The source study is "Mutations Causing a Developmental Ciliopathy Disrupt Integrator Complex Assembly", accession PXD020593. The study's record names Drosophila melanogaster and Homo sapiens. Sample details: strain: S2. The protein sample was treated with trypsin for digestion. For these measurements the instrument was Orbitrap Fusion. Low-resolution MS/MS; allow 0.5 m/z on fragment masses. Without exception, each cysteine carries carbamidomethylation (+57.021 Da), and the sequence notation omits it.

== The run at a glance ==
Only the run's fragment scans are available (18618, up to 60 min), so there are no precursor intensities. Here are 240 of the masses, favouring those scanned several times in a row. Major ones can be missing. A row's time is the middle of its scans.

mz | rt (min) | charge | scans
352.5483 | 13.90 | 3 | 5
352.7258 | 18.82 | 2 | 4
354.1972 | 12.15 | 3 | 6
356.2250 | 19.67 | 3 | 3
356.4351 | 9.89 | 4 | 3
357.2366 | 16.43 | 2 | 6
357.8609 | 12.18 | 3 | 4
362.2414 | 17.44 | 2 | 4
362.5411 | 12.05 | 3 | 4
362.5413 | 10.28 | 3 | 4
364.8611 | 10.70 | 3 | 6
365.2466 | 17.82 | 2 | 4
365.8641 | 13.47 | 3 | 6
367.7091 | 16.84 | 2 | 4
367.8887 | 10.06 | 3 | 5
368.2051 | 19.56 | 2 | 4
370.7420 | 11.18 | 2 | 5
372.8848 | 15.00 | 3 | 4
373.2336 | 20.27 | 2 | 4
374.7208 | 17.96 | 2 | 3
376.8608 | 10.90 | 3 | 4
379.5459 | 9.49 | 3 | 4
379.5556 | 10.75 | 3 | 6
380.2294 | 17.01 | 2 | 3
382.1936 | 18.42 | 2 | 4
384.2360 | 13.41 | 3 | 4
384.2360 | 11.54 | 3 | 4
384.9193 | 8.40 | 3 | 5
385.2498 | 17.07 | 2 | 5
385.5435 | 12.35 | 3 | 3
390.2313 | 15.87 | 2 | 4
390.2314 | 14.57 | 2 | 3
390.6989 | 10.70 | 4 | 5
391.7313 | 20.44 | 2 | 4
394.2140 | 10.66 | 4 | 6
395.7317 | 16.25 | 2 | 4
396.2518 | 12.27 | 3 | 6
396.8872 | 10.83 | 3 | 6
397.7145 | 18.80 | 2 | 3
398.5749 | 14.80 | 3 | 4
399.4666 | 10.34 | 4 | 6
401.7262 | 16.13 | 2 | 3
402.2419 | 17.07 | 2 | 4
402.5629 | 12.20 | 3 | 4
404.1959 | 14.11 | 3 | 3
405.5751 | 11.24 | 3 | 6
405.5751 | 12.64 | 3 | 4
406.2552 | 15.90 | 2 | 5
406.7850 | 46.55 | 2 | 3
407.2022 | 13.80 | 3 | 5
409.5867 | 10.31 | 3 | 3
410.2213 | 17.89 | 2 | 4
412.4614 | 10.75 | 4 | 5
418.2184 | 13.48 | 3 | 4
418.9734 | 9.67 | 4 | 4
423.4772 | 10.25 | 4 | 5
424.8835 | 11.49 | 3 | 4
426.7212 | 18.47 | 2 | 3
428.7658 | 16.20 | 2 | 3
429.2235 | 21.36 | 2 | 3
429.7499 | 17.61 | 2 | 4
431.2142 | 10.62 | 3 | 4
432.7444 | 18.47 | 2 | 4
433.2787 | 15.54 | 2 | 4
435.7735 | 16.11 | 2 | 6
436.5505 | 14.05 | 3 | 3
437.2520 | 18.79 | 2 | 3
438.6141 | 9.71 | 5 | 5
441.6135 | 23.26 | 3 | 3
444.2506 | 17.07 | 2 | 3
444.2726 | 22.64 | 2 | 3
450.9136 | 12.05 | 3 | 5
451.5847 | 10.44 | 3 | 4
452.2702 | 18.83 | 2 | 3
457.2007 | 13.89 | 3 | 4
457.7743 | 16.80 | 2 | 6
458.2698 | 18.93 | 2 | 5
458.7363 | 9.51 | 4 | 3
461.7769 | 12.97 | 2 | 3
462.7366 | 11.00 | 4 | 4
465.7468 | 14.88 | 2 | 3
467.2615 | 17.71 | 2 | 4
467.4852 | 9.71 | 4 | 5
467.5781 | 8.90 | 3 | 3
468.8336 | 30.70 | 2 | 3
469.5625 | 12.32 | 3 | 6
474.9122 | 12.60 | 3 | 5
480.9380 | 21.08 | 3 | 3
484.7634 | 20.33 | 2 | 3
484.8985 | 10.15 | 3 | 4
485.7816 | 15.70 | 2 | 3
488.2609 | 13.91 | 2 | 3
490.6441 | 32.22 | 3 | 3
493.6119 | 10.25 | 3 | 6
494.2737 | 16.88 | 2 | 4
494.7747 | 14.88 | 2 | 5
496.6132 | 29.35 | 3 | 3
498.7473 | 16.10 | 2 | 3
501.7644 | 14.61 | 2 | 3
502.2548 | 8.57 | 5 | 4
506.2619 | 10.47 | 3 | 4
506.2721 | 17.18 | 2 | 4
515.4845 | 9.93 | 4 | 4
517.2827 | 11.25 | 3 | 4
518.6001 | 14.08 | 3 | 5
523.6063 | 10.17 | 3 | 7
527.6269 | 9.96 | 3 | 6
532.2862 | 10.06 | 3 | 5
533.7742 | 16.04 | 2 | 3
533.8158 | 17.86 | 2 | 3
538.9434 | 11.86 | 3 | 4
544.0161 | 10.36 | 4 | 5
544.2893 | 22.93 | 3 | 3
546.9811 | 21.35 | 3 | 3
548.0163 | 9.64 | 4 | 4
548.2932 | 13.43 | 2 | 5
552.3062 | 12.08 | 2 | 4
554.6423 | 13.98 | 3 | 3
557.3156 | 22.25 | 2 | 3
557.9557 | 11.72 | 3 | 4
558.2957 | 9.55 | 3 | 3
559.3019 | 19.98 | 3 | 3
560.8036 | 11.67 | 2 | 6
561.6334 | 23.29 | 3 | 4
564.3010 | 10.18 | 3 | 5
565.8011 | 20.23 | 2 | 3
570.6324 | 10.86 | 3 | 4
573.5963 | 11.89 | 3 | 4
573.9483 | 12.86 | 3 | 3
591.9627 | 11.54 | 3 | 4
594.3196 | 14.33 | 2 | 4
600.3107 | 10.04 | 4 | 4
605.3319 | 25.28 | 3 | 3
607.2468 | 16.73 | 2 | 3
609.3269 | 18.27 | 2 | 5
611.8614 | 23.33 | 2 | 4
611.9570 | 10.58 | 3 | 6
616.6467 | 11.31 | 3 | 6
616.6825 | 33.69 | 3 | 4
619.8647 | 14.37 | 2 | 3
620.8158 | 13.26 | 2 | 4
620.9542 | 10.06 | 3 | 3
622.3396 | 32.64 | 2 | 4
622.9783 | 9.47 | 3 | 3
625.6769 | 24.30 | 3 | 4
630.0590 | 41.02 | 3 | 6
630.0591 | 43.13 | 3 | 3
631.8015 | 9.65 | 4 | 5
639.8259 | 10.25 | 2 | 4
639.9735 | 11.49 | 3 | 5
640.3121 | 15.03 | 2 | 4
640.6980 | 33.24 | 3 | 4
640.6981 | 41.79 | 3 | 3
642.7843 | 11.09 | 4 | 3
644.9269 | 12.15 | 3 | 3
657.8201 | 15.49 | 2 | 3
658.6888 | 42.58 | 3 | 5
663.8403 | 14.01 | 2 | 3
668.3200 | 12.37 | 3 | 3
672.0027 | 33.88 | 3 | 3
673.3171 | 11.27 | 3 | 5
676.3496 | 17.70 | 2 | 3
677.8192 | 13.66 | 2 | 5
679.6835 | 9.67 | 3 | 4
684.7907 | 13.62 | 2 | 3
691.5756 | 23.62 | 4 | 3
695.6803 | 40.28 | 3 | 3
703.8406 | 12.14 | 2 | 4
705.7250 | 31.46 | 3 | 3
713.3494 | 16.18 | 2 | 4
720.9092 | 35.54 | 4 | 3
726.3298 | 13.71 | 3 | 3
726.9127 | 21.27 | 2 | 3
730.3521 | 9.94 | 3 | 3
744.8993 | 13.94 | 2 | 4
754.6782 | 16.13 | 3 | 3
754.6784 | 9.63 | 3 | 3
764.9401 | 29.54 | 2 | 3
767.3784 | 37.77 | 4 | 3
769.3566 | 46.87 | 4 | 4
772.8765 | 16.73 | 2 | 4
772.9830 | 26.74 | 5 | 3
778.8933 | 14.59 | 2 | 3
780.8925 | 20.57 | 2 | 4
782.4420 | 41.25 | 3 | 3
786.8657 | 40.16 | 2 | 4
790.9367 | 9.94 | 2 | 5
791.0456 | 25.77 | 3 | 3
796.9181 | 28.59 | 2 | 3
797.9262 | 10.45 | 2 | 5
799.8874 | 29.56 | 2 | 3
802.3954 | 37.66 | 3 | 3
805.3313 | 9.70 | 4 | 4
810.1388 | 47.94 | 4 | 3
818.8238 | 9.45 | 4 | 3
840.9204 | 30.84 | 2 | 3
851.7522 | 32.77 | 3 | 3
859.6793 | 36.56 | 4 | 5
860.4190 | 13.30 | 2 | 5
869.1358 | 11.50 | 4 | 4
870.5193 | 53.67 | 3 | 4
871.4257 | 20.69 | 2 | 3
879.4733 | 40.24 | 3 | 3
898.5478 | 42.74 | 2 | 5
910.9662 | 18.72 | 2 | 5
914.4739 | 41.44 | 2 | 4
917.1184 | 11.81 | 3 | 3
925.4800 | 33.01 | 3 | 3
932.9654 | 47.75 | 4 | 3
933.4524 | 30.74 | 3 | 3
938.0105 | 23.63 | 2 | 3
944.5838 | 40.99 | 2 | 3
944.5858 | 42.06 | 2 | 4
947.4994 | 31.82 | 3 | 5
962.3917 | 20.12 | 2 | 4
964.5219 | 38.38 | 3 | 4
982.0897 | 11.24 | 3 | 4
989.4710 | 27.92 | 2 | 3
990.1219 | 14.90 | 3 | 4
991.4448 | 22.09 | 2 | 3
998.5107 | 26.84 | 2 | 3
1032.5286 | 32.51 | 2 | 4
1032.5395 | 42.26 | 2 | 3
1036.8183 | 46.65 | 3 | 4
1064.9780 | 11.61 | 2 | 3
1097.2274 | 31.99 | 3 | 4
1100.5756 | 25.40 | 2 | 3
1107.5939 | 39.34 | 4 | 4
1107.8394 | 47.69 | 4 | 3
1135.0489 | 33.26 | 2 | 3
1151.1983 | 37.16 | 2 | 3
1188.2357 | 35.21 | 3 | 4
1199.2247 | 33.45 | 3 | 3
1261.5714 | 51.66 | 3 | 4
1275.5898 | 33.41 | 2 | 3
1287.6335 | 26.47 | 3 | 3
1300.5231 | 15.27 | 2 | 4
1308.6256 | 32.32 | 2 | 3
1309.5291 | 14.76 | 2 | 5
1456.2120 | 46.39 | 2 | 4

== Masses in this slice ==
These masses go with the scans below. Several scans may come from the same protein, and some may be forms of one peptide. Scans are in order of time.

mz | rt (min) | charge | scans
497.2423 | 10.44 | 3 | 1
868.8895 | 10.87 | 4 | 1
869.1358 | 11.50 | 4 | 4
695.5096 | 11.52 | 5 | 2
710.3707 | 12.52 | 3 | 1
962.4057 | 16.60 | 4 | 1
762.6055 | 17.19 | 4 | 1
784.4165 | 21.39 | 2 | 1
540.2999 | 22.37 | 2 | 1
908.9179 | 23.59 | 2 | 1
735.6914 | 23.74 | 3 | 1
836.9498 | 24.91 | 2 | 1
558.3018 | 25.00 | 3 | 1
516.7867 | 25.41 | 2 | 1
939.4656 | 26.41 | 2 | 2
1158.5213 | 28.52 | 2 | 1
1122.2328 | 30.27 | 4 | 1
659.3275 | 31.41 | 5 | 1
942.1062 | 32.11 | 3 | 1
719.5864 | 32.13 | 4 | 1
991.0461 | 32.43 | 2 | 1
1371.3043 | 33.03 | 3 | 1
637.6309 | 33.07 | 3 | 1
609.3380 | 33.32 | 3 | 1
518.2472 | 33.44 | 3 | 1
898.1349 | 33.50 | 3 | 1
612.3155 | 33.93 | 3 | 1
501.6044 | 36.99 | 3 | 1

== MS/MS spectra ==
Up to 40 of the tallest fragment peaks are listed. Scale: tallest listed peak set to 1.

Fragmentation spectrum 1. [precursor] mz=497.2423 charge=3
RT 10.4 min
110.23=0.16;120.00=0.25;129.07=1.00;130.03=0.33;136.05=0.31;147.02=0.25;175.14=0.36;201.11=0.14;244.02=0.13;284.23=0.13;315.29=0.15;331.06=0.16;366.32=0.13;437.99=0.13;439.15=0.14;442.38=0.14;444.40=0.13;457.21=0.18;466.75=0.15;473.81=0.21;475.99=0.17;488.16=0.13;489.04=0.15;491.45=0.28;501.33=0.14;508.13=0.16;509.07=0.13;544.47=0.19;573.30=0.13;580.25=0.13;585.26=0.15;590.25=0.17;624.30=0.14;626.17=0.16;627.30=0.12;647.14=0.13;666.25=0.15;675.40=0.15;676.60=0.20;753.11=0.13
Peak assignments:
H immonium 110.23
F immonium 120.00
y1 175.14
b3 244.02
b4 331.06
y10++ or y16+++ 473.81
parent-H2O+++ 491.45
y13++ 580.25
Ranking:
1) ATASAAASGGAHSFAGR (0.50)
From: SD18110p (CG4291, Q6NNF4), if the peptide is right

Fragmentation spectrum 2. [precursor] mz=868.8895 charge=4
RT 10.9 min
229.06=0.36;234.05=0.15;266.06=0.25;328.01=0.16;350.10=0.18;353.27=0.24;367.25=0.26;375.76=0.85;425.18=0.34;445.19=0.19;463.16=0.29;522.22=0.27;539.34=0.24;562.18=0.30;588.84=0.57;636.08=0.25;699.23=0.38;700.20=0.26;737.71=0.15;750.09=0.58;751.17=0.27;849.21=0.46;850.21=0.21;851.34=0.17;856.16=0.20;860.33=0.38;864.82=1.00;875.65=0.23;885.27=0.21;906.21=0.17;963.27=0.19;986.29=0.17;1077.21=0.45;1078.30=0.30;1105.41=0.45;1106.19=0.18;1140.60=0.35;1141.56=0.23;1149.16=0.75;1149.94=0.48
Peak assignments:
y2 234.05
b2 266.06
y6++ 350.10
b6++ 375.76
b7++ 425.18
y4-H2O 445.19
y4 463.16
b4 522.22
b10++ 539.34
y5 562.18
b11++ 588.84
b5 636.08
y6 699.23
b6 750.09
b6 isotope 751.17
b7 849.21
b7 isotope 850.21
b18-H2O++ or y25+++ 856.16
y26+++ 875.65
y7 885.27
b8 906.21
b9 963.27
y8 986.29
b10 or y20++ 1077.21
y21++ 1105.41
y22++ 1149.16
Ranking:
1) HQQQNNVGGNVSGGAGHSNGNNDENTWHVQTSK (0.99)
From: Eukaryotic translation initiation factor 4G1, isoform A (eIF4G1, O61380)

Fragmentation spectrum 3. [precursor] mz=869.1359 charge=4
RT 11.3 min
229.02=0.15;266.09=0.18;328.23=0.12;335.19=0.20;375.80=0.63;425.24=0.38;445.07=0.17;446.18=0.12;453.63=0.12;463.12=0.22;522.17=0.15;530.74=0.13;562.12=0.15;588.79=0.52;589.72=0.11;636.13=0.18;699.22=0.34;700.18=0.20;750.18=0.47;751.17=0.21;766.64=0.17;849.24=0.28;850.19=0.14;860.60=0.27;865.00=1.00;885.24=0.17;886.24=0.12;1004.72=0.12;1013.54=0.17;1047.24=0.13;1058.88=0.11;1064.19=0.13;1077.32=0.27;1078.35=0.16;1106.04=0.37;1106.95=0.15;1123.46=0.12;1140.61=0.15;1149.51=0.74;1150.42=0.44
Peak assignments:
b2 266.09
y3 335.19
b6++ 375.80
b7++ 425.24
y4-H2O 445.07
b8++ 453.63
y4 463.12
b4 522.17
y5 562.12
b11++ 588.79
b5 636.13
y6 699.22
b6 750.18
b6 isotope 751.17
y22+++ 766.64
b7 849.24
b7 isotope 850.19
y7 885.24
y7 isotope 886.24
y18++ 1013.54
b30+++ 1047.24
b10 or y20++ 1077.32
y21++ 1106.04
b23++ 1123.46
y22++ 1149.51
Ranking:
1) HQQQNNVGGNVSGGAGHSN(+0.98)GNNDENTWHVQTSK (0.50)
2) HQQQNNVGGNVSGGAGHSNGN(+0.98)NDENTWHVQTSK (0.10)
3) HQQQNNVGGNVSGGAGHSNGNN(+0.98)DENTWHVQTSK (0.10)
4) HQQQNNVGGNVSGGAGHSNGNNDEN(+0.98)TWHVQTSK (0.10)
Same sequence; the site is what is uncertain.
From: Eukaryotic translation initiation factor 4G1, isoform A (eIF4G1, O61380)

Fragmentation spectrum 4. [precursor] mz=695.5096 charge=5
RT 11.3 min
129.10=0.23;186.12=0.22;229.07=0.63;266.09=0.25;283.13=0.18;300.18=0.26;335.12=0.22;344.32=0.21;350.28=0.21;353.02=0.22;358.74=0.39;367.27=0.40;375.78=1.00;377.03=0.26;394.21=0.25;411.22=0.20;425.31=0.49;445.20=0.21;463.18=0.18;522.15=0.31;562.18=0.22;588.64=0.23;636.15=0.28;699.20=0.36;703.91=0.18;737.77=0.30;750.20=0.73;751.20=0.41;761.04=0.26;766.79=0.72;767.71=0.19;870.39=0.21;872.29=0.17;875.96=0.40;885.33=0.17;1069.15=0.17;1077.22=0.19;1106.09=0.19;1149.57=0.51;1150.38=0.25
Peak assignments:
y1-H2O 129.10
b2 266.09
y3 335.12
y6++ 350.28
b6++ 375.78
b3 394.21
b7++ 425.31
y4 463.18
b4 522.15
y5 562.18
b11++ 588.64
b5 636.15
y6 699.20
y21+++ 737.77
b6 750.20
b6 isotope 751.20
y22+++ 766.79
y26+++ 875.96
y7 885.33
y20++ or b10 1077.22
y21++ 1106.09
y22++ 1149.57
Ranking:
1) HQQQNNVGGNVSGGAGHSN(+0.98)GNNDENTWHVQTSK (0.40)
2) HQQQNNVGGNVSGGAGHSNGNN(+0.98)DENTWHVQTSK (0.10)
3) HQQQNNVGGNVSGGAGHSNGN(+0.98)NDENTWHVQTSK (0.10)
4) HQQQNNVGGNVSGGAGHSNGNNDEN(+0.98)TWHVQTSK (0.05)
Same sequence; the site is what is uncertain.
From: Eukaryotic translation initiation factor 4G1, isoform A (eIF4G1, O61380), if the peptide is right

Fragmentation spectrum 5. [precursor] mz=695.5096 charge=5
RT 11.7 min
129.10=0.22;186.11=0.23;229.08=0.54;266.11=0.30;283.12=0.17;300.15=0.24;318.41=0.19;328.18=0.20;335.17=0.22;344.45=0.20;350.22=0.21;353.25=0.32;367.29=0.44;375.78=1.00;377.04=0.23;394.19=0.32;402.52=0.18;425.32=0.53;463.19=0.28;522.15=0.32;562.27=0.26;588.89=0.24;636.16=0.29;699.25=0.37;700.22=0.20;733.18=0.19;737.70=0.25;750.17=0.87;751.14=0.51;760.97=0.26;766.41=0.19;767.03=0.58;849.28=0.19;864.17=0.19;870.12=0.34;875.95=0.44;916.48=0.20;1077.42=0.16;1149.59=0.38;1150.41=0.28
Compared with scan 2, the neutral mass is about 0.98 Da heavier. The peaks in common include that scan's b7++, b11++, y4, y5, y6, y6++, y22++ and y26+++.
Peak assignments:
y1-H2O 129.10
b2 266.11
y3 335.17
y6++ 350.22
b6++ 375.78
b3-NH3 377.04
b3 394.19
b7++ 425.32
y4 463.19
b4 522.15
y5 562.27
b11++ 588.89
b5 636.16
y6 699.25
y6 isotope 700.22
b6-NH3 733.18
y21+++ 737.70
b6 750.17
b6 isotope 751.14
y22+++ 767.03
b7 849.28
y26+++ 875.95
y16++ 916.48
b10 or y20++ 1077.42
y22++ 1149.59
Ranking:
1) HQQQNNVGGNVSGGAGHSN(+0.98)GNNDENTWHVQTSK (0.60)
2) HQQQNNVGGNVSGGAGHSNGNN(+0.98)DENTWHVQTSK (0.15)
3) HQQQNNVGGNVSGGAGHSNGN(+0.98)NDENTWHVQTSK (0.10)
4) HQQQNNVGGNVSGGAGHSNGNNDEN(+0.98)TWHVQTSK (0.10)
Same sequence; the site is what is uncertain.
From: Eukaryotic translation initiation factor 4G1, isoform A (eIF4G1, O61380)

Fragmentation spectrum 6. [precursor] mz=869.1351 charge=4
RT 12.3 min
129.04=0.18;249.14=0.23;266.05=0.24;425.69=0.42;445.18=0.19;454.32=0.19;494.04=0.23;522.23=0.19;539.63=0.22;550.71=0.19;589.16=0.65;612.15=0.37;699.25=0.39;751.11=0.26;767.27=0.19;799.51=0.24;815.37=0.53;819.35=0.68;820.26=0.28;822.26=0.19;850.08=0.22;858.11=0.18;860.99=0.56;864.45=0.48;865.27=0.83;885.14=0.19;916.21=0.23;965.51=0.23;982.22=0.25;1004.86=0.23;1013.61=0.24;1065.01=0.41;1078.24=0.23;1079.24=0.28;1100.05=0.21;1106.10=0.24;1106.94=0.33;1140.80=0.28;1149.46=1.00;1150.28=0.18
Peak assignments:
y1-H2O 129.04
b2 266.05
b7++ 425.69
y4-H2O or b8-H2O++ 445.18
b8++ 454.32
a4 or y8++ 494.04
b4 522.23
b10++ 539.63
y9++ 550.71
b11++ 589.16
y6 699.25
b6 751.11
y23+++ 799.51
y14++ 815.37
b17++ or a7 822.26
b7 850.08
parent-H2O++++ 864.45
y7 885.14
y16++ 916.21
b10 1078.24
y22++ or a11 1149.46
Ranking:
1) HQQQN(+0.98)NVGGNVSGGAGHSNGNNDENTWHVQTSK (0.35)
2) HQQQNN(+0.98)VGGNVSGGAGHSNGNNDENTWHVQTSK (0.30)
3) HQQQNNVGGNVSGGAGHSN(+0.98)GNNDENTWHVQTSK (0.15)
Same sequence; the site is what is uncertain.
From: Eukaryotic translation initiation factor 4G1, isoform A (eIF4G1, O61380), if the peptide is right

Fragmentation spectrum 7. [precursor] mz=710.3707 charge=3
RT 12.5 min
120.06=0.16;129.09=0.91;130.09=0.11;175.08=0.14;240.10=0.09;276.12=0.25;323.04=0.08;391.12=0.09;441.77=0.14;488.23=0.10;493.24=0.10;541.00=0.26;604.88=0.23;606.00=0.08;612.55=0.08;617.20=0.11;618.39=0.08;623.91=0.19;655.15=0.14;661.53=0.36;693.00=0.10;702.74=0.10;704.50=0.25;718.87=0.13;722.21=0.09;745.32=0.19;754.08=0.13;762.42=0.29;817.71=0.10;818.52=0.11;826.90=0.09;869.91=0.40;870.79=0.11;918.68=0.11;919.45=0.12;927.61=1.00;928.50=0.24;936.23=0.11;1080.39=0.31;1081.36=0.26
Peak assignments:
F immonium 120.06
y1 175.08
b2 276.12
b3 391.12
y7++ 441.77
y4 488.23
y9++ 541.00
y10++ 604.88
y5 617.20
y17+++ 661.53
b12++ 693.00
parent-H2O+++ 704.50
y12++ 718.87
y6 745.32
y13++ 762.42
y14++ 826.90
y15++ 869.91
y16++ 927.61
y9 1080.39
y9 isotope 1081.36
Ranking:
1) FKDSQSVEKPTHQELSLR (0.99)
From: Eukaryotic translation initiation factor 4G1, isoform A (eIF4G1, O61380)

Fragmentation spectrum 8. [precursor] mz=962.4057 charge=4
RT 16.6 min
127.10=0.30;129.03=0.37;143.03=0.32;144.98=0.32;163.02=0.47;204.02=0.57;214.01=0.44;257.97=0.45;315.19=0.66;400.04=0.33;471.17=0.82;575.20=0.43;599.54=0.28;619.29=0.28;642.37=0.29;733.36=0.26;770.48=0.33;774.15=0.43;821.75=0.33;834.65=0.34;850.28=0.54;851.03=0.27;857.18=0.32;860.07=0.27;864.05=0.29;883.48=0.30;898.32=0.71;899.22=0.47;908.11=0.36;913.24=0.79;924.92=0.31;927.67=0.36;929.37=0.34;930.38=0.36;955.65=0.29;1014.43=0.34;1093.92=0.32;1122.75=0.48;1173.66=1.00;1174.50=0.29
Peak assignments:
y1-H2O 129.03
b2 257.97
b5 642.37
b7 857.18
b19++ 1093.92
Ranking:
1) EQQQQQSPSVQDHGCGYTQQYDSSSSSASEEQQK (0.60)
From: Uncharacterized protein, isoform C (Dmel\CG5937, Q9W444), if the peptide is right

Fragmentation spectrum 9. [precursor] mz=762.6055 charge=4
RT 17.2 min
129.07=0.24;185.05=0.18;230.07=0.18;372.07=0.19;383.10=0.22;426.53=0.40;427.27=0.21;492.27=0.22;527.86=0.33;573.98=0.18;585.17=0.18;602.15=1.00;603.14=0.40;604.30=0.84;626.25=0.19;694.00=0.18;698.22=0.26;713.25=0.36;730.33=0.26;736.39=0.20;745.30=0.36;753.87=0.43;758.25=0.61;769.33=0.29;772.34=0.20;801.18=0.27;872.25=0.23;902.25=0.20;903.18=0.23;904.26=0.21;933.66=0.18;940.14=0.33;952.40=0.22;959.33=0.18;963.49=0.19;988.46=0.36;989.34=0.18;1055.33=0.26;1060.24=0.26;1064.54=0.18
Peak assignments:
y1-H2O 129.07
b2 230.07
y3-H2O or a4 372.07
b4-NH3 383.10
b11++ or y5-NH3 585.17
y5 602.15
y5 isotope 603.14
y6 730.33
parent-H2O++++ 758.25
y22+++ 772.34
y7 801.18
y8 872.25
y18++ or y27+++ 940.14
y9 959.33
y19++ 988.46
b10-NH3 1055.33
y10 1060.24
Ranking:
1) QTLGVFSHMAPSDGKENSTTSAAQPDNEK (0.90)
From: General transcription factor IIF subunit 2 (TfIIFbeta, P41900)

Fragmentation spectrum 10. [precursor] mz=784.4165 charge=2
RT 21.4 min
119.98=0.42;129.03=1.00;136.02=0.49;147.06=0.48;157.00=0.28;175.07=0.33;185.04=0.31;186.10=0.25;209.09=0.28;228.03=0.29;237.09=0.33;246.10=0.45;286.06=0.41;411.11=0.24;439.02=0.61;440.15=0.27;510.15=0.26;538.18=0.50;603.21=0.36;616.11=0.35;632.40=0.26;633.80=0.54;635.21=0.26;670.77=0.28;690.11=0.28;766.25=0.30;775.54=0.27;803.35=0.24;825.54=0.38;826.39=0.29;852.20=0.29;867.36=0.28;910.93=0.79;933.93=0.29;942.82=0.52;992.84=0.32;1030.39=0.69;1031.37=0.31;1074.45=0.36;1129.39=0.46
Peak assignments:
y1-H2O 129.03
y1 147.06
y2-H2O 228.03
y2 246.10
a4 411.11
b4 439.02
a5 510.15
b5 538.18
y5 603.21
y11++ 633.80
b6-NH3 635.21
y12++ 690.11
parent-H2O++ 775.54
y7 803.35
b8 852.20
y9 1030.39
y9 isotope 1031.37
y10 1129.39
Ranking:
1) GMIHVNLSLNQDVK (0.99)
From: Eukaryotic translation initiation factor 4G1, isoform A (eIF4G1, O61380)

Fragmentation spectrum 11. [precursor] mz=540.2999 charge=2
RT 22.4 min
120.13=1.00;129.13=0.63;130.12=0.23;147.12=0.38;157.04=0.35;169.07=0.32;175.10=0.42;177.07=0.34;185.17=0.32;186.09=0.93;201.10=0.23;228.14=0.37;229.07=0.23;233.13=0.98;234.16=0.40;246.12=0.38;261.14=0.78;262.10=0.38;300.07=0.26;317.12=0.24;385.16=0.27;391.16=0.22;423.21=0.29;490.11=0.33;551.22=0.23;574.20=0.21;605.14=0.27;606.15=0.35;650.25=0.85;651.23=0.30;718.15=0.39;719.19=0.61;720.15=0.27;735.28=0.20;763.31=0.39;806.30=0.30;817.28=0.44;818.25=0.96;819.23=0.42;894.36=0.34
Peak assignments:
y1 147.12
b2 186.09
b3-NH3 300.07
b3 317.12
y3 423.21
y4 551.22
y5 650.25
y5 isotope 651.23
y6 763.31
y7 894.36
Ranking:
1) ANMIVQYLK (0.99)
From: GST-containing FLYWCH zinc-finger protein (gfzf, Q6NP69)

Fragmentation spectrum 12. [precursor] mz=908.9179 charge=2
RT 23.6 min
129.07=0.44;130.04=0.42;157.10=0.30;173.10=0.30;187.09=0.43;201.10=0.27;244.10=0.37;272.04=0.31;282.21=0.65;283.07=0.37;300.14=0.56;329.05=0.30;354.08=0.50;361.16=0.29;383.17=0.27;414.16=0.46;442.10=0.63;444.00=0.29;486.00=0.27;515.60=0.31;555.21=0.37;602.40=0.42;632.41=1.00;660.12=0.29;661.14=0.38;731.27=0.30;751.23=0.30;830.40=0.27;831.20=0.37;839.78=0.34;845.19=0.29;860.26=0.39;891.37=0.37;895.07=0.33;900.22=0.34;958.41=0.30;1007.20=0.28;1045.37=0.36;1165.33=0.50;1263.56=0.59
Peak assignments:
y1-H2O 129.07
a2 173.10
b2 201.10
y2 244.10
a3 272.04
b3-H2O 282.21
b3 300.14
y3-H2O 354.08
y6 661.14
y8 895.07
parent-H2O++ 900.22
Ranking:
1) LSVMMMNDAYSTTQPK (0.90)
From: GST-containing FLYWCH zinc-finger protein (gfzf, Q6NP69)

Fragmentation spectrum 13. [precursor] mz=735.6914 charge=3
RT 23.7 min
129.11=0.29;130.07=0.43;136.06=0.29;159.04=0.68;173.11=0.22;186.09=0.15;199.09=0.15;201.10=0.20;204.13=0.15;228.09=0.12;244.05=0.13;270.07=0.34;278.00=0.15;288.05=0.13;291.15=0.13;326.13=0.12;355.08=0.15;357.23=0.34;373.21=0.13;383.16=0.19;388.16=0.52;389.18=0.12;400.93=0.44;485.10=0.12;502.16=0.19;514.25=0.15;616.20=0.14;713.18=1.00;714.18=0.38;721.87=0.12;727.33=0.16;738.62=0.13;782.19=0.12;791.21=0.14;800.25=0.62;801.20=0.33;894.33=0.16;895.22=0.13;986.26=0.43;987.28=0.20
Peak assignments:
Y immonium 136.06
W immonium 159.04
a2 173.11
y2-H2O 186.09
b2 201.10
y2 204.13
b3-H2O 270.07
b3 288.05
y3 291.15
y7++ 357.23
a4 373.21
b4-H2O 383.16
y4 388.16
y4 isotope 389.18
b4 or y8++ 400.93
y5-NH3 485.10
y5 502.16
b5 514.25
y6 616.20
y7 713.18
y7 isotope 714.18
y8-H2O 782.19
b7 791.21
y8 800.25
y8 isotope 801.20
y9 986.26
y9 isotope 987.28
Ranking:
1) ISSIINYNEGQWSPNNPSGK (0.99)
From: Eukaryotic translation initiation factor 4G1, isoform A (eIF4G1, O61380)

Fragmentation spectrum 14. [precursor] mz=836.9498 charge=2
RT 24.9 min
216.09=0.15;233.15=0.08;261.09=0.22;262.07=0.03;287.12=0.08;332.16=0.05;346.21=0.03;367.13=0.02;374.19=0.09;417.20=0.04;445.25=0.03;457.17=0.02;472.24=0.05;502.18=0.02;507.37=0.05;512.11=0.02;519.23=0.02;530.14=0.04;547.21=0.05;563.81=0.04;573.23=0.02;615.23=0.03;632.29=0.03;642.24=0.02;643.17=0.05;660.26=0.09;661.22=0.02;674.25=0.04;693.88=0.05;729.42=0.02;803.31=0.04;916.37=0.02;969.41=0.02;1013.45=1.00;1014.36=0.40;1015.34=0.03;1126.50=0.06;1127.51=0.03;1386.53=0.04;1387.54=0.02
Peak assignments:
b2 216.09
y2 262.07
b3 287.12
b4-NH3 367.13
y4 472.24
y9++ 507.37
a5 519.23
b5-NH3 530.14
b5 547.21
y10++ 563.81
y5 573.23
a6 632.29
b6-H2O 642.24
b6-NH3 643.17
b6 660.26
b6 isotope 661.22
y6 674.25
y12++ 693.88
y7 803.31
y8 916.37
y9 1013.45
y9 isotope 1014.36
y10 1126.50
y10 isotope 1127.51
Ranking:
1) TNAPYIPIETTPISR (0.99)
From: Eukaryotic translation initiation factor 4G1, isoform A (eIF4G1, O61380)

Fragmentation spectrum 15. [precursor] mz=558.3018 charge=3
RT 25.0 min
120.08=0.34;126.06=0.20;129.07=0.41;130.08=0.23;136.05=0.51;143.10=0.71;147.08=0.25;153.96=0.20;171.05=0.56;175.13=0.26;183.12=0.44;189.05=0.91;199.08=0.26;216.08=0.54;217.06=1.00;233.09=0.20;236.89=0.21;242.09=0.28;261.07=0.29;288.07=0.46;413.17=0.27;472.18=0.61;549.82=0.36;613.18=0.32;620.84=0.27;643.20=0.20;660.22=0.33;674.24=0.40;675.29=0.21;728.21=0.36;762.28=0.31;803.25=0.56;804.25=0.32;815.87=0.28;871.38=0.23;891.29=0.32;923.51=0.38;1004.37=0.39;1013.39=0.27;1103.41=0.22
Same neutral mass as scan 14, in a different charge state and at about the same time. Shared peaks include scan 14's b2, b6, y4, y6, y7 and y9.
Peak assignments:
Y immonium 136.05
y1 175.13
b2 216.08
y4++ 236.89
y4 472.18
b6-NH3 643.20
b6 660.22
y6 674.24
y6 isotope 675.29
y7 803.25
y7 isotope 804.25
y9 1013.39
Ranking:
1) TNAPYIPIETTPISR (0.90)
From: Eukaryotic translation initiation factor 4G1, isoform A (eIF4G1, O61380)

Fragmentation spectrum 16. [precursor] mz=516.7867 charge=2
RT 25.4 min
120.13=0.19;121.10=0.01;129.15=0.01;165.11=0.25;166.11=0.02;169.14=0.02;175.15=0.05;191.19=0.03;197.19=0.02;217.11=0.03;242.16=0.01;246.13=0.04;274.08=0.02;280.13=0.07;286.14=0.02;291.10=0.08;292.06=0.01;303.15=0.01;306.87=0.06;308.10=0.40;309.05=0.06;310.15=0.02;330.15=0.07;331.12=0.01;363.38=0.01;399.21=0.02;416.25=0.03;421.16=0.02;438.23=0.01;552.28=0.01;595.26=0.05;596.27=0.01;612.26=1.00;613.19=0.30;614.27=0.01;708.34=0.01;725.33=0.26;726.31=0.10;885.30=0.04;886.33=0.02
Peak assignments:
y1 175.15
a2 280.13
b2-NH3 291.10
y5++ 306.87
b2 308.10
y3-NH3 399.21
y3 416.25
b3 421.16
y5-NH3 595.26
y5-NH3 isotope 596.27
y5 612.26
y5 isotope 613.19
y6 725.33
y6 isotope 726.31
y7 885.30
y7 isotope 886.33
Ranking:
1) FCIPVLQR (0.99)
From: Eukaryotic translation initiation factor 4G1, isoform A (eIF4G1, O61380)

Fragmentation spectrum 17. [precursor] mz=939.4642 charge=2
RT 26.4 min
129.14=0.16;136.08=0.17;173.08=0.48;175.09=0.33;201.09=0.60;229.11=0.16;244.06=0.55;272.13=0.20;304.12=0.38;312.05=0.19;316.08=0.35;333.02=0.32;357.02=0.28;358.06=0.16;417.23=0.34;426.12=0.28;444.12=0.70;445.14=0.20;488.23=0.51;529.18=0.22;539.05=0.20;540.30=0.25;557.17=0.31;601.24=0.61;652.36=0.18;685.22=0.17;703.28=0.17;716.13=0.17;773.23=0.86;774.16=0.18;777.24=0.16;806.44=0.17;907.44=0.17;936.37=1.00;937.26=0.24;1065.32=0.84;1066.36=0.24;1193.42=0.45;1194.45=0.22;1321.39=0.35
Peak assignments:
Y immonium 136.08
a2 173.08
y1 175.09
b2 201.09
y2 304.12
b3 316.08
y3 417.23
b4-H2O 426.12
b4 444.12
b4 isotope 445.14
y4 488.23
a5 529.18
b5-H2O 539.05
b5-NH3 540.30
b5 557.17
y5 601.24
y11-H2O++ 652.36
b6 685.22
y6 716.13
y7 773.23
y7 isotope 774.16
y8 936.37
y8 isotope 937.26
y9 1065.32
y9 isotope 1066.36
y10 1193.42
y10 isotope 1194.45
y11 1321.39
Ranking:
1) SLDQIQQEYGDLAIER (0.99)
From: GST-containing FLYWCH zinc-finger protein (gfzf, Q6NP69)

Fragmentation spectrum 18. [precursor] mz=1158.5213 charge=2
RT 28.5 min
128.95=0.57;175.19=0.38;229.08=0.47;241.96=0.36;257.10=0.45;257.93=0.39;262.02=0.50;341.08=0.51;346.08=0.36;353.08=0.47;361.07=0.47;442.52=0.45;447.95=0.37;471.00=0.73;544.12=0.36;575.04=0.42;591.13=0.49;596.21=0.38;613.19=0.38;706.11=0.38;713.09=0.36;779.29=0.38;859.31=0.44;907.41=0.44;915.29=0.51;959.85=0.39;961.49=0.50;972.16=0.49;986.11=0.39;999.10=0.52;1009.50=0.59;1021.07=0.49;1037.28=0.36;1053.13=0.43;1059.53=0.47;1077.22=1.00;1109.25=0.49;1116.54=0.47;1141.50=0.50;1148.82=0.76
Peak assignments:
y1-H2O 128.95
y2 262.02
y3 361.07
b6 575.04
y5 591.13
b9 961.49
y10 1077.22
Ranking:
1) EGTTADCIIDYSN(+0.98)GNIMVVDK (0.35)
2) EGTTADCIIDYSNGN(+0.98)IMVVDK (0.05)
From: Eukaryotic translation initiation factor 4G1, isoform A (eIF4G1, O61380), if the peptide is right

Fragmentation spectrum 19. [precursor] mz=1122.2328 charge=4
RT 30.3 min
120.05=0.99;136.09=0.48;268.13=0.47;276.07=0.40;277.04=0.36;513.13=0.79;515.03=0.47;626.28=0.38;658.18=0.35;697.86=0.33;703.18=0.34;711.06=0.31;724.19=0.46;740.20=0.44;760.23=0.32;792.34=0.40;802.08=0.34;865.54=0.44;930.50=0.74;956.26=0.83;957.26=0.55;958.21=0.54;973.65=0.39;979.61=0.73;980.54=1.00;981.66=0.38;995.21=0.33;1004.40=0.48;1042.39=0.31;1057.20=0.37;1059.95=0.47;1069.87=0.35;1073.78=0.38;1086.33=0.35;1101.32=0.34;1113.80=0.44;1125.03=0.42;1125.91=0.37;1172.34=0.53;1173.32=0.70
Peak assignments:
F immonium 120.05
Y immonium 136.09
y4 513.13
y5 626.28
y12++ 724.19
y6 740.20
b13++ 792.34
b15++ 930.50
y8 956.26
y8 isotope 957.26
y20++ 1125.03
y10 1172.34
Ranking:
1) ITAVSEPNRCEYYFEFETPAACDSEAFQSESENLHDEL selected as M+1 (0.85)
From: Glucosidase 2 subunit beta (GCS2beta, Q9VJD1)

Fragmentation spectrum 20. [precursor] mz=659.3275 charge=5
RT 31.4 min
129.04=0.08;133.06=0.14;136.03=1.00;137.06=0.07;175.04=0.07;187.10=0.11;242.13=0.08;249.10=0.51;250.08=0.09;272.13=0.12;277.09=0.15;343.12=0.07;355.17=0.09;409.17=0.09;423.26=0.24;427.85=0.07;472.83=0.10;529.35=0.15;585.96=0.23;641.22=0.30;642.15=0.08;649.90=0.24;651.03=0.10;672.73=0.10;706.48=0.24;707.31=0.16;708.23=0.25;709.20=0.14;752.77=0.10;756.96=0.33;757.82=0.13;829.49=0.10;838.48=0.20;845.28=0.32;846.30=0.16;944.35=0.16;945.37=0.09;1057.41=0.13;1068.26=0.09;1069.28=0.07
Peak assignments:
Y immonium 136.03
y1 175.04
a2 249.10
y2 272.13
b2 277.09
y3 409.17
y7++ 423.26
y8++ 472.83
y9++ 529.35
y10++ 585.96
y11++ 649.90
b11++ 672.73
y12++ 706.48
y6 708.23
y6 isotope 709.20
b12++ 752.77
y13++ 756.96
y14-H2O++ 829.49
y14++ 838.48
y7 845.28
y7 isotope 846.30
y8 944.35
y8 isotope 945.37
y9 1057.41
Ranking:
1) YIDSNEDHQLECLYTLQLLVHGLEHPR (0.99)
From: Eukaryotic translation initiation factor 4G1, isoform A (eIF4G1, O61380)

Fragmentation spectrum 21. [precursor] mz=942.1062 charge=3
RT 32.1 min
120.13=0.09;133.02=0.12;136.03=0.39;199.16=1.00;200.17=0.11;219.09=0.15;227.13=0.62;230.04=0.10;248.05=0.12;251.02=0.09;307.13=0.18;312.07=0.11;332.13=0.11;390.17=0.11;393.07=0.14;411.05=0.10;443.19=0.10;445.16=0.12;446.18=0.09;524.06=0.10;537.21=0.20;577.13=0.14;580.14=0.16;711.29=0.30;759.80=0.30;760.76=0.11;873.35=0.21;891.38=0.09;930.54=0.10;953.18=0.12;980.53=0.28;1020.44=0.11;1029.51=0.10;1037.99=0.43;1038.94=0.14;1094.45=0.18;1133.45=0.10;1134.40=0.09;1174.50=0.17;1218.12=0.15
Peak assignments:
Y immonium 136.03
a2 199.16
b2 227.13
y2 307.13
b3 390.17
y4 580.14
y11++ 711.29
y12++ 759.80
y14++ 873.35
y7 953.18
y16++ 980.53
y17++ 1037.99
y18++ 1094.45
y19++ or b10-H2O 1174.50
y20++ 1218.12
Ranking:
1) IIYSCIDTLLNPHSEDMLECLCK (0.99)
From: Eukaryotic translation initiation factor 4G1, isoform A (eIF4G1, O61380)

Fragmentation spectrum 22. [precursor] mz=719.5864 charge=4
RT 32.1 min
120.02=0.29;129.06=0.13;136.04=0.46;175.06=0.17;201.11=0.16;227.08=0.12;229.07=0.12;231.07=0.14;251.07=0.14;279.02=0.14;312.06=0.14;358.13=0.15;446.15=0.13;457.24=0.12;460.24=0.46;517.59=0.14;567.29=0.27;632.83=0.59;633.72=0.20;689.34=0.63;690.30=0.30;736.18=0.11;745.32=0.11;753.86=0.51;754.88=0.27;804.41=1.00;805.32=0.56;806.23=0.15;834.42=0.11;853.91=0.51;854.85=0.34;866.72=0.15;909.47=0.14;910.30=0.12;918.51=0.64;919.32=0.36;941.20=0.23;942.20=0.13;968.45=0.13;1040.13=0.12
Peak assignments:
F immonium 120.02
Y immonium 136.04
y1 175.06
a2 251.07
b2 279.02
b5++ 312.06
y3 446.15
y7++ 460.24
y8++ 517.59
y9++ 567.29
y10++ 632.83
y11++ 689.34
y12++ 753.86
y13++ 804.41
y14++ 853.91
y22+++ 866.72
y15-H2O++ 909.47
y15++ 918.51
b8 941.20
b8 isotope 942.20
y16++ 968.45
Ranking:
1) YDTNKDGFVEVTELMVDMNLDRDR (0.99)
From: Glucosidase 2 subunit beta (GCS2beta, Q9VJD1)

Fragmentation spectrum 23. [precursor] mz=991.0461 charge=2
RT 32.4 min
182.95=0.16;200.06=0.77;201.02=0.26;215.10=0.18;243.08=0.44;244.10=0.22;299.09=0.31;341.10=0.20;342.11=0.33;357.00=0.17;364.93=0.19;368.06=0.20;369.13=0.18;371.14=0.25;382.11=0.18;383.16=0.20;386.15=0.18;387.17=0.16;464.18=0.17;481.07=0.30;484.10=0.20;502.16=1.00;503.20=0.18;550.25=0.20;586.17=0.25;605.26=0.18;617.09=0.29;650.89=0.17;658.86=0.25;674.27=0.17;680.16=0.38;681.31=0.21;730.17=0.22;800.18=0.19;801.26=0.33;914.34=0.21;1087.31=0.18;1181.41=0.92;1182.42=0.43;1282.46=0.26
Peak assignments:
b2-NH3 182.95
b2 200.06
b3 299.09
b4-H2O 368.06
b4 386.15
b5-H2O 481.07
y4-H2O 484.10
y4 502.16
y4 isotope 503.20
b6 586.17
y5 617.09
y6 730.17
b8 800.18
y7 801.26
y8 914.34
y11 1181.41
y11 isotope 1182.42
y12 1282.46
Ranking:
1) AQVSLSLTPAVLALDPEEK (0.99)
From: General transcription factor IIF subunit 2 (TfIIFbeta, P41900)

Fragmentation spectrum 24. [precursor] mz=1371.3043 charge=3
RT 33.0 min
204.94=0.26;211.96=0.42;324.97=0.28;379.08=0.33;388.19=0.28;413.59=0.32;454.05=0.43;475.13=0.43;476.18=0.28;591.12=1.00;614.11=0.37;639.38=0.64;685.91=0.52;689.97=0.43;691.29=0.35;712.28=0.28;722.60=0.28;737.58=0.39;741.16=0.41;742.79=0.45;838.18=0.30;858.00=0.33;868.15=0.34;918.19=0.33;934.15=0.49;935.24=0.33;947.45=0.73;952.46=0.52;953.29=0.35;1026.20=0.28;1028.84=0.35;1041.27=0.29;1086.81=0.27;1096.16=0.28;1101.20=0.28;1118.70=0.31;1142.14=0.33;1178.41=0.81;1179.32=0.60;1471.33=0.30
Peak assignments:
b3 379.08
y4 475.13
b5 591.12
b13++ 741.16
y7 838.18
b17++ 947.45
y8 952.46
y8 isotope 953.29
y17++ 1028.84
y10 1178.41
y10 isotope 1179.32
Ranking:
1) HQIVLVEDENTSDVLAECPNLEYFDPENTFDTAQR selected as M+3 (0.80)
2) HQIVLVEDEN(+0.98)TSDVLAECPNLEYFDPENTFDTAQR selected as M+2 (0.05)
Either deamidation, or the instrument picked a heavier isotope.
From: GST-containing FLYWCH zinc-finger protein (gfzf, Q6NP69)

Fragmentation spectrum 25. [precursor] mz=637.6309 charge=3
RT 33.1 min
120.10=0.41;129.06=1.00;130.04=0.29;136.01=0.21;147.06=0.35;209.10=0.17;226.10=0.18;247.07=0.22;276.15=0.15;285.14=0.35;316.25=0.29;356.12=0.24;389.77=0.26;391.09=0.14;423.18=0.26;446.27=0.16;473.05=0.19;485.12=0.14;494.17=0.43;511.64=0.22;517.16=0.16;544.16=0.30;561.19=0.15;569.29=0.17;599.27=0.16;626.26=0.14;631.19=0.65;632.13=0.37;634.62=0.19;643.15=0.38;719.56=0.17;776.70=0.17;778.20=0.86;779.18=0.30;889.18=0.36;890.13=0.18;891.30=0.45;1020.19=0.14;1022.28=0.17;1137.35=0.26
Peak assignments:
F immonium 120.10
y1-H2O 129.06
y1 147.06
y2 276.15
y5++ 316.25
y6++ 389.77
y3 423.18
y7++ 446.27
b4 473.05
y4 494.17
y8++ 511.64
b5 544.16
y9++ 569.29
y15+++ 599.27
y5 631.19
y10++ 634.62
b6 643.15
y12++ 719.56
y13++ 776.70
y6 778.20
y6 isotope 779.18
b8 889.18
b8 isotope 890.13
y7 891.30
b9 1020.19
y8 1022.28
y9 1137.35
Ranking:
1) DDKNAVMDMLFHAFEK (0.99)
From: General transcription factor IIF subunit 2 (TfIIFbeta, P41900)

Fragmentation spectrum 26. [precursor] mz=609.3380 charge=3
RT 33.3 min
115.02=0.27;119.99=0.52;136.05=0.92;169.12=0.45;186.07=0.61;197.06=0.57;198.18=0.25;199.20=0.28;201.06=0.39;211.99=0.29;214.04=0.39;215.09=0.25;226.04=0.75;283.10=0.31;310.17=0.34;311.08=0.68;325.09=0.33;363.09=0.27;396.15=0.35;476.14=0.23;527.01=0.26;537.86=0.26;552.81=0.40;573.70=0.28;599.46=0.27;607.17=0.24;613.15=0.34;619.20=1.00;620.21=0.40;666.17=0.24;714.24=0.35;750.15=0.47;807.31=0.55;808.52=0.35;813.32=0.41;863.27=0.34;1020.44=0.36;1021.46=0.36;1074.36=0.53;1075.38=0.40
Peak assignments:
F immonium 119.99
a2 186.07
b2 214.04
y5++ 310.17
b5 527.01
y9++ 537.86
b6-NH3 607.17
y5 619.20
y5 isotope 620.21
y6 750.15
y14++ 807.31
y7 863.27
y9 1074.36
y9 isotope 1075.38
Ranking:
1) NVSILPQPNLMPSFIR (0.90)
From: Eukaryotic translation initiation factor 4G1, isoform A (eIF4G1, O61380)

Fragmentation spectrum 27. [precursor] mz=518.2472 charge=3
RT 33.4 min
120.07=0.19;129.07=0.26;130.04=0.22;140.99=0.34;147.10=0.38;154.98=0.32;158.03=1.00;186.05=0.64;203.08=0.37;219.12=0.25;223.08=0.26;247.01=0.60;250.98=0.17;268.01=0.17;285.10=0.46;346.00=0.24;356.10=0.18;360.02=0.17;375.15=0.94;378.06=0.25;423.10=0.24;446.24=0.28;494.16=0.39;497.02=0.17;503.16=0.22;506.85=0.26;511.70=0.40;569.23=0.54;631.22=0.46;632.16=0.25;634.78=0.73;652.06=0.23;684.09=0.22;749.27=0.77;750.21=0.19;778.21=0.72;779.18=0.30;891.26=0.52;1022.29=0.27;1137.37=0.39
Against scan 25, the neutral mass is about 358.15 Da lighter. The peaks in common include scan 25's y6, y7, y7++, y8, y8++, y9, y9++ and y10++. Shifted by that mass: that scan's b5 to 186.05 (b2 here), b6 to 285.10 (b3 here).
Peak assignments:
F immonium 120.07
y1-H2O 129.07
y1 147.10
a2 158.03
b2 186.05
b3-NH3 268.01
b3 285.10
y3 423.10
y7++ 446.24
y4 494.16
y8++ 511.70
y9++ 569.23
y5 631.22
y5 isotope 632.16
y10++ 634.78
y11++ 684.09
y6 778.21
y6 isotope 779.18
y7 891.26
y8 1022.29
y9 1137.37
Ranking:
1) NAVMDMLFHAFEK (0.99)
From: General transcription factor IIF subunit 2 (TfIIFbeta, P41900)

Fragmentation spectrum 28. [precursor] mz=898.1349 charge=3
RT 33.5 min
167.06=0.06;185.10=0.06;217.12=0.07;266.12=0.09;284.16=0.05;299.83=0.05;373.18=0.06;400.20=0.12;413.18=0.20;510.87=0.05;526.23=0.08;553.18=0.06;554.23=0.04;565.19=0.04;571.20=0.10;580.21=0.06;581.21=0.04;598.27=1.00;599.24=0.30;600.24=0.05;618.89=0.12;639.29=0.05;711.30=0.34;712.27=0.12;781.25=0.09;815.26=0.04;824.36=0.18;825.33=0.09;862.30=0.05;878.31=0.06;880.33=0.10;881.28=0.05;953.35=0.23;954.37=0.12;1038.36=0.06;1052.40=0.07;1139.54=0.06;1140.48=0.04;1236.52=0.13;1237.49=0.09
Peak assignments:
b2 217.12
y5++ 299.83
b4 373.18
y3 400.20
y7++ 413.18
b6-H2O 553.18
b6 571.20
y5-H2O 580.21
y5 598.27
y5 isotope 599.24
y11++ 618.89
y6 711.30
y6 isotope 712.27
b8 781.25
y7 824.36
y7 isotope 825.33
b9-H2O 862.30
b9 880.33
b9 isotope 881.28
y8 953.35
y8 isotope 954.37
b11 1038.36
y10 1139.54
y10 isotope 1140.48
y11 1236.52
y11 isotope 1237.49
Ranking:
1) TDVGPTPIVSAMTDAPSVEILPTPQR (0.99)
From: Eukaryotic translation initiation factor 4G1, isoform A (eIF4G1, O61380)

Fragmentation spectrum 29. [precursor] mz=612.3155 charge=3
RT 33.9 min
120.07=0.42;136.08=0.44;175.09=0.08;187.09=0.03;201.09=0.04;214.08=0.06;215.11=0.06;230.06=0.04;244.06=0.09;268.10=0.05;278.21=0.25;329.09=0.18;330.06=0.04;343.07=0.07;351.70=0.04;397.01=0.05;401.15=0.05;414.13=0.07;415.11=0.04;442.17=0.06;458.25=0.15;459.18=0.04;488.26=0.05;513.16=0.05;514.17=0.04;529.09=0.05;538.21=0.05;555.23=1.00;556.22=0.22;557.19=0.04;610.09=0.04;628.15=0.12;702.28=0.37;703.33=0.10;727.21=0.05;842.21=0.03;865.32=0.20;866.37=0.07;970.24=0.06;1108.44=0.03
Peak assignments:
F immonium 120.07
Y immonium 136.08
y1 175.09
y3++ 201.09
b2 214.08
y5++ 278.21
b3 329.09
y6++ 351.70
y3 401.15
a4 414.13
b4 442.17
y4 458.25
y4 isotope 459.18
b5 513.16
y5-NH3 538.21
y5 555.23
y5 isotope 556.22
b6-H2O 610.09
b6 628.15
y6 702.28
y6 isotope 703.33
b7 727.21
b8 842.21
y7 865.32
y7 isotope 866.37
b9 970.24
y9 1108.44
Ranking:
1) VNDIADVDQYFPGLLR (0.99)
From: Inorganic pyrophosphatase (Nurf-38, O77460)

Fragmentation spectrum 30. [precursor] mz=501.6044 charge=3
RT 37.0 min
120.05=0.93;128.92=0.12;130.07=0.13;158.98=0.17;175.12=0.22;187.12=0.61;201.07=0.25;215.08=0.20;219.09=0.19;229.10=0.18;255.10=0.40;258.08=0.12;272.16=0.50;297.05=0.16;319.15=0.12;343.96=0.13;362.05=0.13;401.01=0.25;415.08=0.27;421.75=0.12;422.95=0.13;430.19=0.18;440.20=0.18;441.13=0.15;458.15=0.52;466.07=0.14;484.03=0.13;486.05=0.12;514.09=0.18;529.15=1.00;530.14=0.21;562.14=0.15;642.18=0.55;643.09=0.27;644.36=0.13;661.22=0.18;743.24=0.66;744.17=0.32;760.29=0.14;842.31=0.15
Peak assignments:
F immonium 120.05
W immonium 158.98
y1 175.12
a2 187.12
b2 215.08
y2 272.16
a4 415.08
y7++ 421.75
y3-H2O 440.20
y3 458.15
b5 514.09
y4 529.15
y4 isotope 530.14
y5 642.18
y5 isotope 643.09
b6 661.22
y6 743.24
y6 isotope 744.17
b7 760.29
y7 842.31
Ranking:
1) VDLDAFVTLAWPR (0.99)
From: Glucosidase 2 subunit beta (GCS2beta, Q9VJD1)

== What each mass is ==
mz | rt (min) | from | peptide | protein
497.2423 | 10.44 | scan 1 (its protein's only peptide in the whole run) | ATASAAASGGAHSFAGR (only a guess) | SD18110p (Q6NNF4), if the peptide is right (rests on one peptide)
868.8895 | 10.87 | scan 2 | HQQQNNVGGNVSGGAGHSNGNNDENTWHVQTSK | eIF4G1
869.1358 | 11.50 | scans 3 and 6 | HQQQNNVGGNVSGGAGHSN(+0.98)GNNDENTWHVQTSK (site uncertain) | eIF4G1
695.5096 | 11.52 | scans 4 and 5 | HQQQNNVGGNVSGGAGHSN(+0.98)GNNDENTWHVQTSK (site uncertain) | eIF4G1
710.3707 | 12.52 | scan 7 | FKDSQSVEKPTHQELSLR | eIF4G1
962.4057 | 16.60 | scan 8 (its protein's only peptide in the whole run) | EQQQQQSPSVQDHGCGYTQQYDSSSSSASEEQQK (uncertain) | Uncharacterized protein, isoform C (Q9W444), if the peptide is right (rests on one peptide)
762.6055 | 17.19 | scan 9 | QTLGVFSHMAPSDGKENSTTSAAQPDNEK | TfIIFbeta
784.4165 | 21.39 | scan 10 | GMIHVNLSLNQDVK | eIF4G1
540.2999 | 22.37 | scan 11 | ANMIVQYLK | gfzf
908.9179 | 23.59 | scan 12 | LSVMMMNDAYSTTQPK | gfzf
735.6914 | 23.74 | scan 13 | ISSIINYNEGQWSPNNPSGK | eIF4G1
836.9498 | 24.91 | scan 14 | TNAPYIPIETTPISR | eIF4G1
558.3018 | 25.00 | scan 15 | TNAPYIPIETTPISR | eIF4G1
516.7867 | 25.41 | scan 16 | FCIPVLQR | eIF4G1
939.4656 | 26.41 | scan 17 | SLDQIQQEYGDLAIER | gfzf
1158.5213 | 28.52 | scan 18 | EGTTADCIIDYSN(+0.98)GNIMVVDK (only a guess) | eIF4G1, if the peptide is right
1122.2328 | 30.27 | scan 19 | ITAVSEPNRCEYYFEFETPAACDSEAFQSESENLHDEL selected as M+1 | GCS2beta
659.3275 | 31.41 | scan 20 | YIDSNEDHQLECLYTLQLLVHGLEHPR | eIF4G1
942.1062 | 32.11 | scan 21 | IIYSCIDTLLNPHSEDMLECLCK | eIF4G1
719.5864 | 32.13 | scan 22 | YDTNKDGFVEVTELMVDMNLDRDR | GCS2beta
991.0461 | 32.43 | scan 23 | AQVSLSLTPAVLALDPEEK | TfIIFbeta
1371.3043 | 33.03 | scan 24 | HQIVLVEDENTSDVLAECPNLEYFDPENTFDTAQR selected as M+3 (uncertain) | gfzf
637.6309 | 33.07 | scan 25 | DDKNAVMDMLFHAFEK | TfIIFbeta
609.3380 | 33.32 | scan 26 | NVSILPQPNLMPSFIR | eIF4G1
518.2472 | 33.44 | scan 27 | NAVMDMLFHAFEK | TfIIFbeta
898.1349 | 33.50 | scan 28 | TDVGPTPIVSAMTDAPSVEILPTPQR | eIF4G1
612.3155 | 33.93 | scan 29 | VNDIADVDQYFPGLLR | Nurf-38
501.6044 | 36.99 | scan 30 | VDLDAFVTLAWPR | GCS2beta

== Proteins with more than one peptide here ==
- Scans 2, 3, 5, 7, 10, 13, 14, 15, 16, 20, 21, 26 and 28: 10 peptides of Eukaryotic translation initiation factor 4G1, isoform A (eIF4G1, O61380). These scans cover residues 296-336, 492-509, 599-618, 643-658, 705-718, 913-935, 1078-1110 and 1578-1612 of its 1666 residues. Scans 4, 6 and 18 may belong here too.
- Scans 9, 23, 25 and 27: 4 peptides of General transcription factor IIF subunit 2 (TfIIFbeta, P41900). These scans cover residues 60-78, 93-121 and 195-210 of its 277 residues.
- Scans 11, 12, 17 and 24: 4 peptides of GST-containing FLYWCH zinc-finger protein (gfzf, Q6NP69). These scans cover residues 104-119, 244-278, 520-528 and 697-712 of its 1045 residues.
- Scans 19, 22 and 30: 3 peptides of Glucosidase 2 subunit beta (GCS2beta, Q9VJD1). These scans cover residues 240-263, 282-294 and 511-548 of its 548 residues.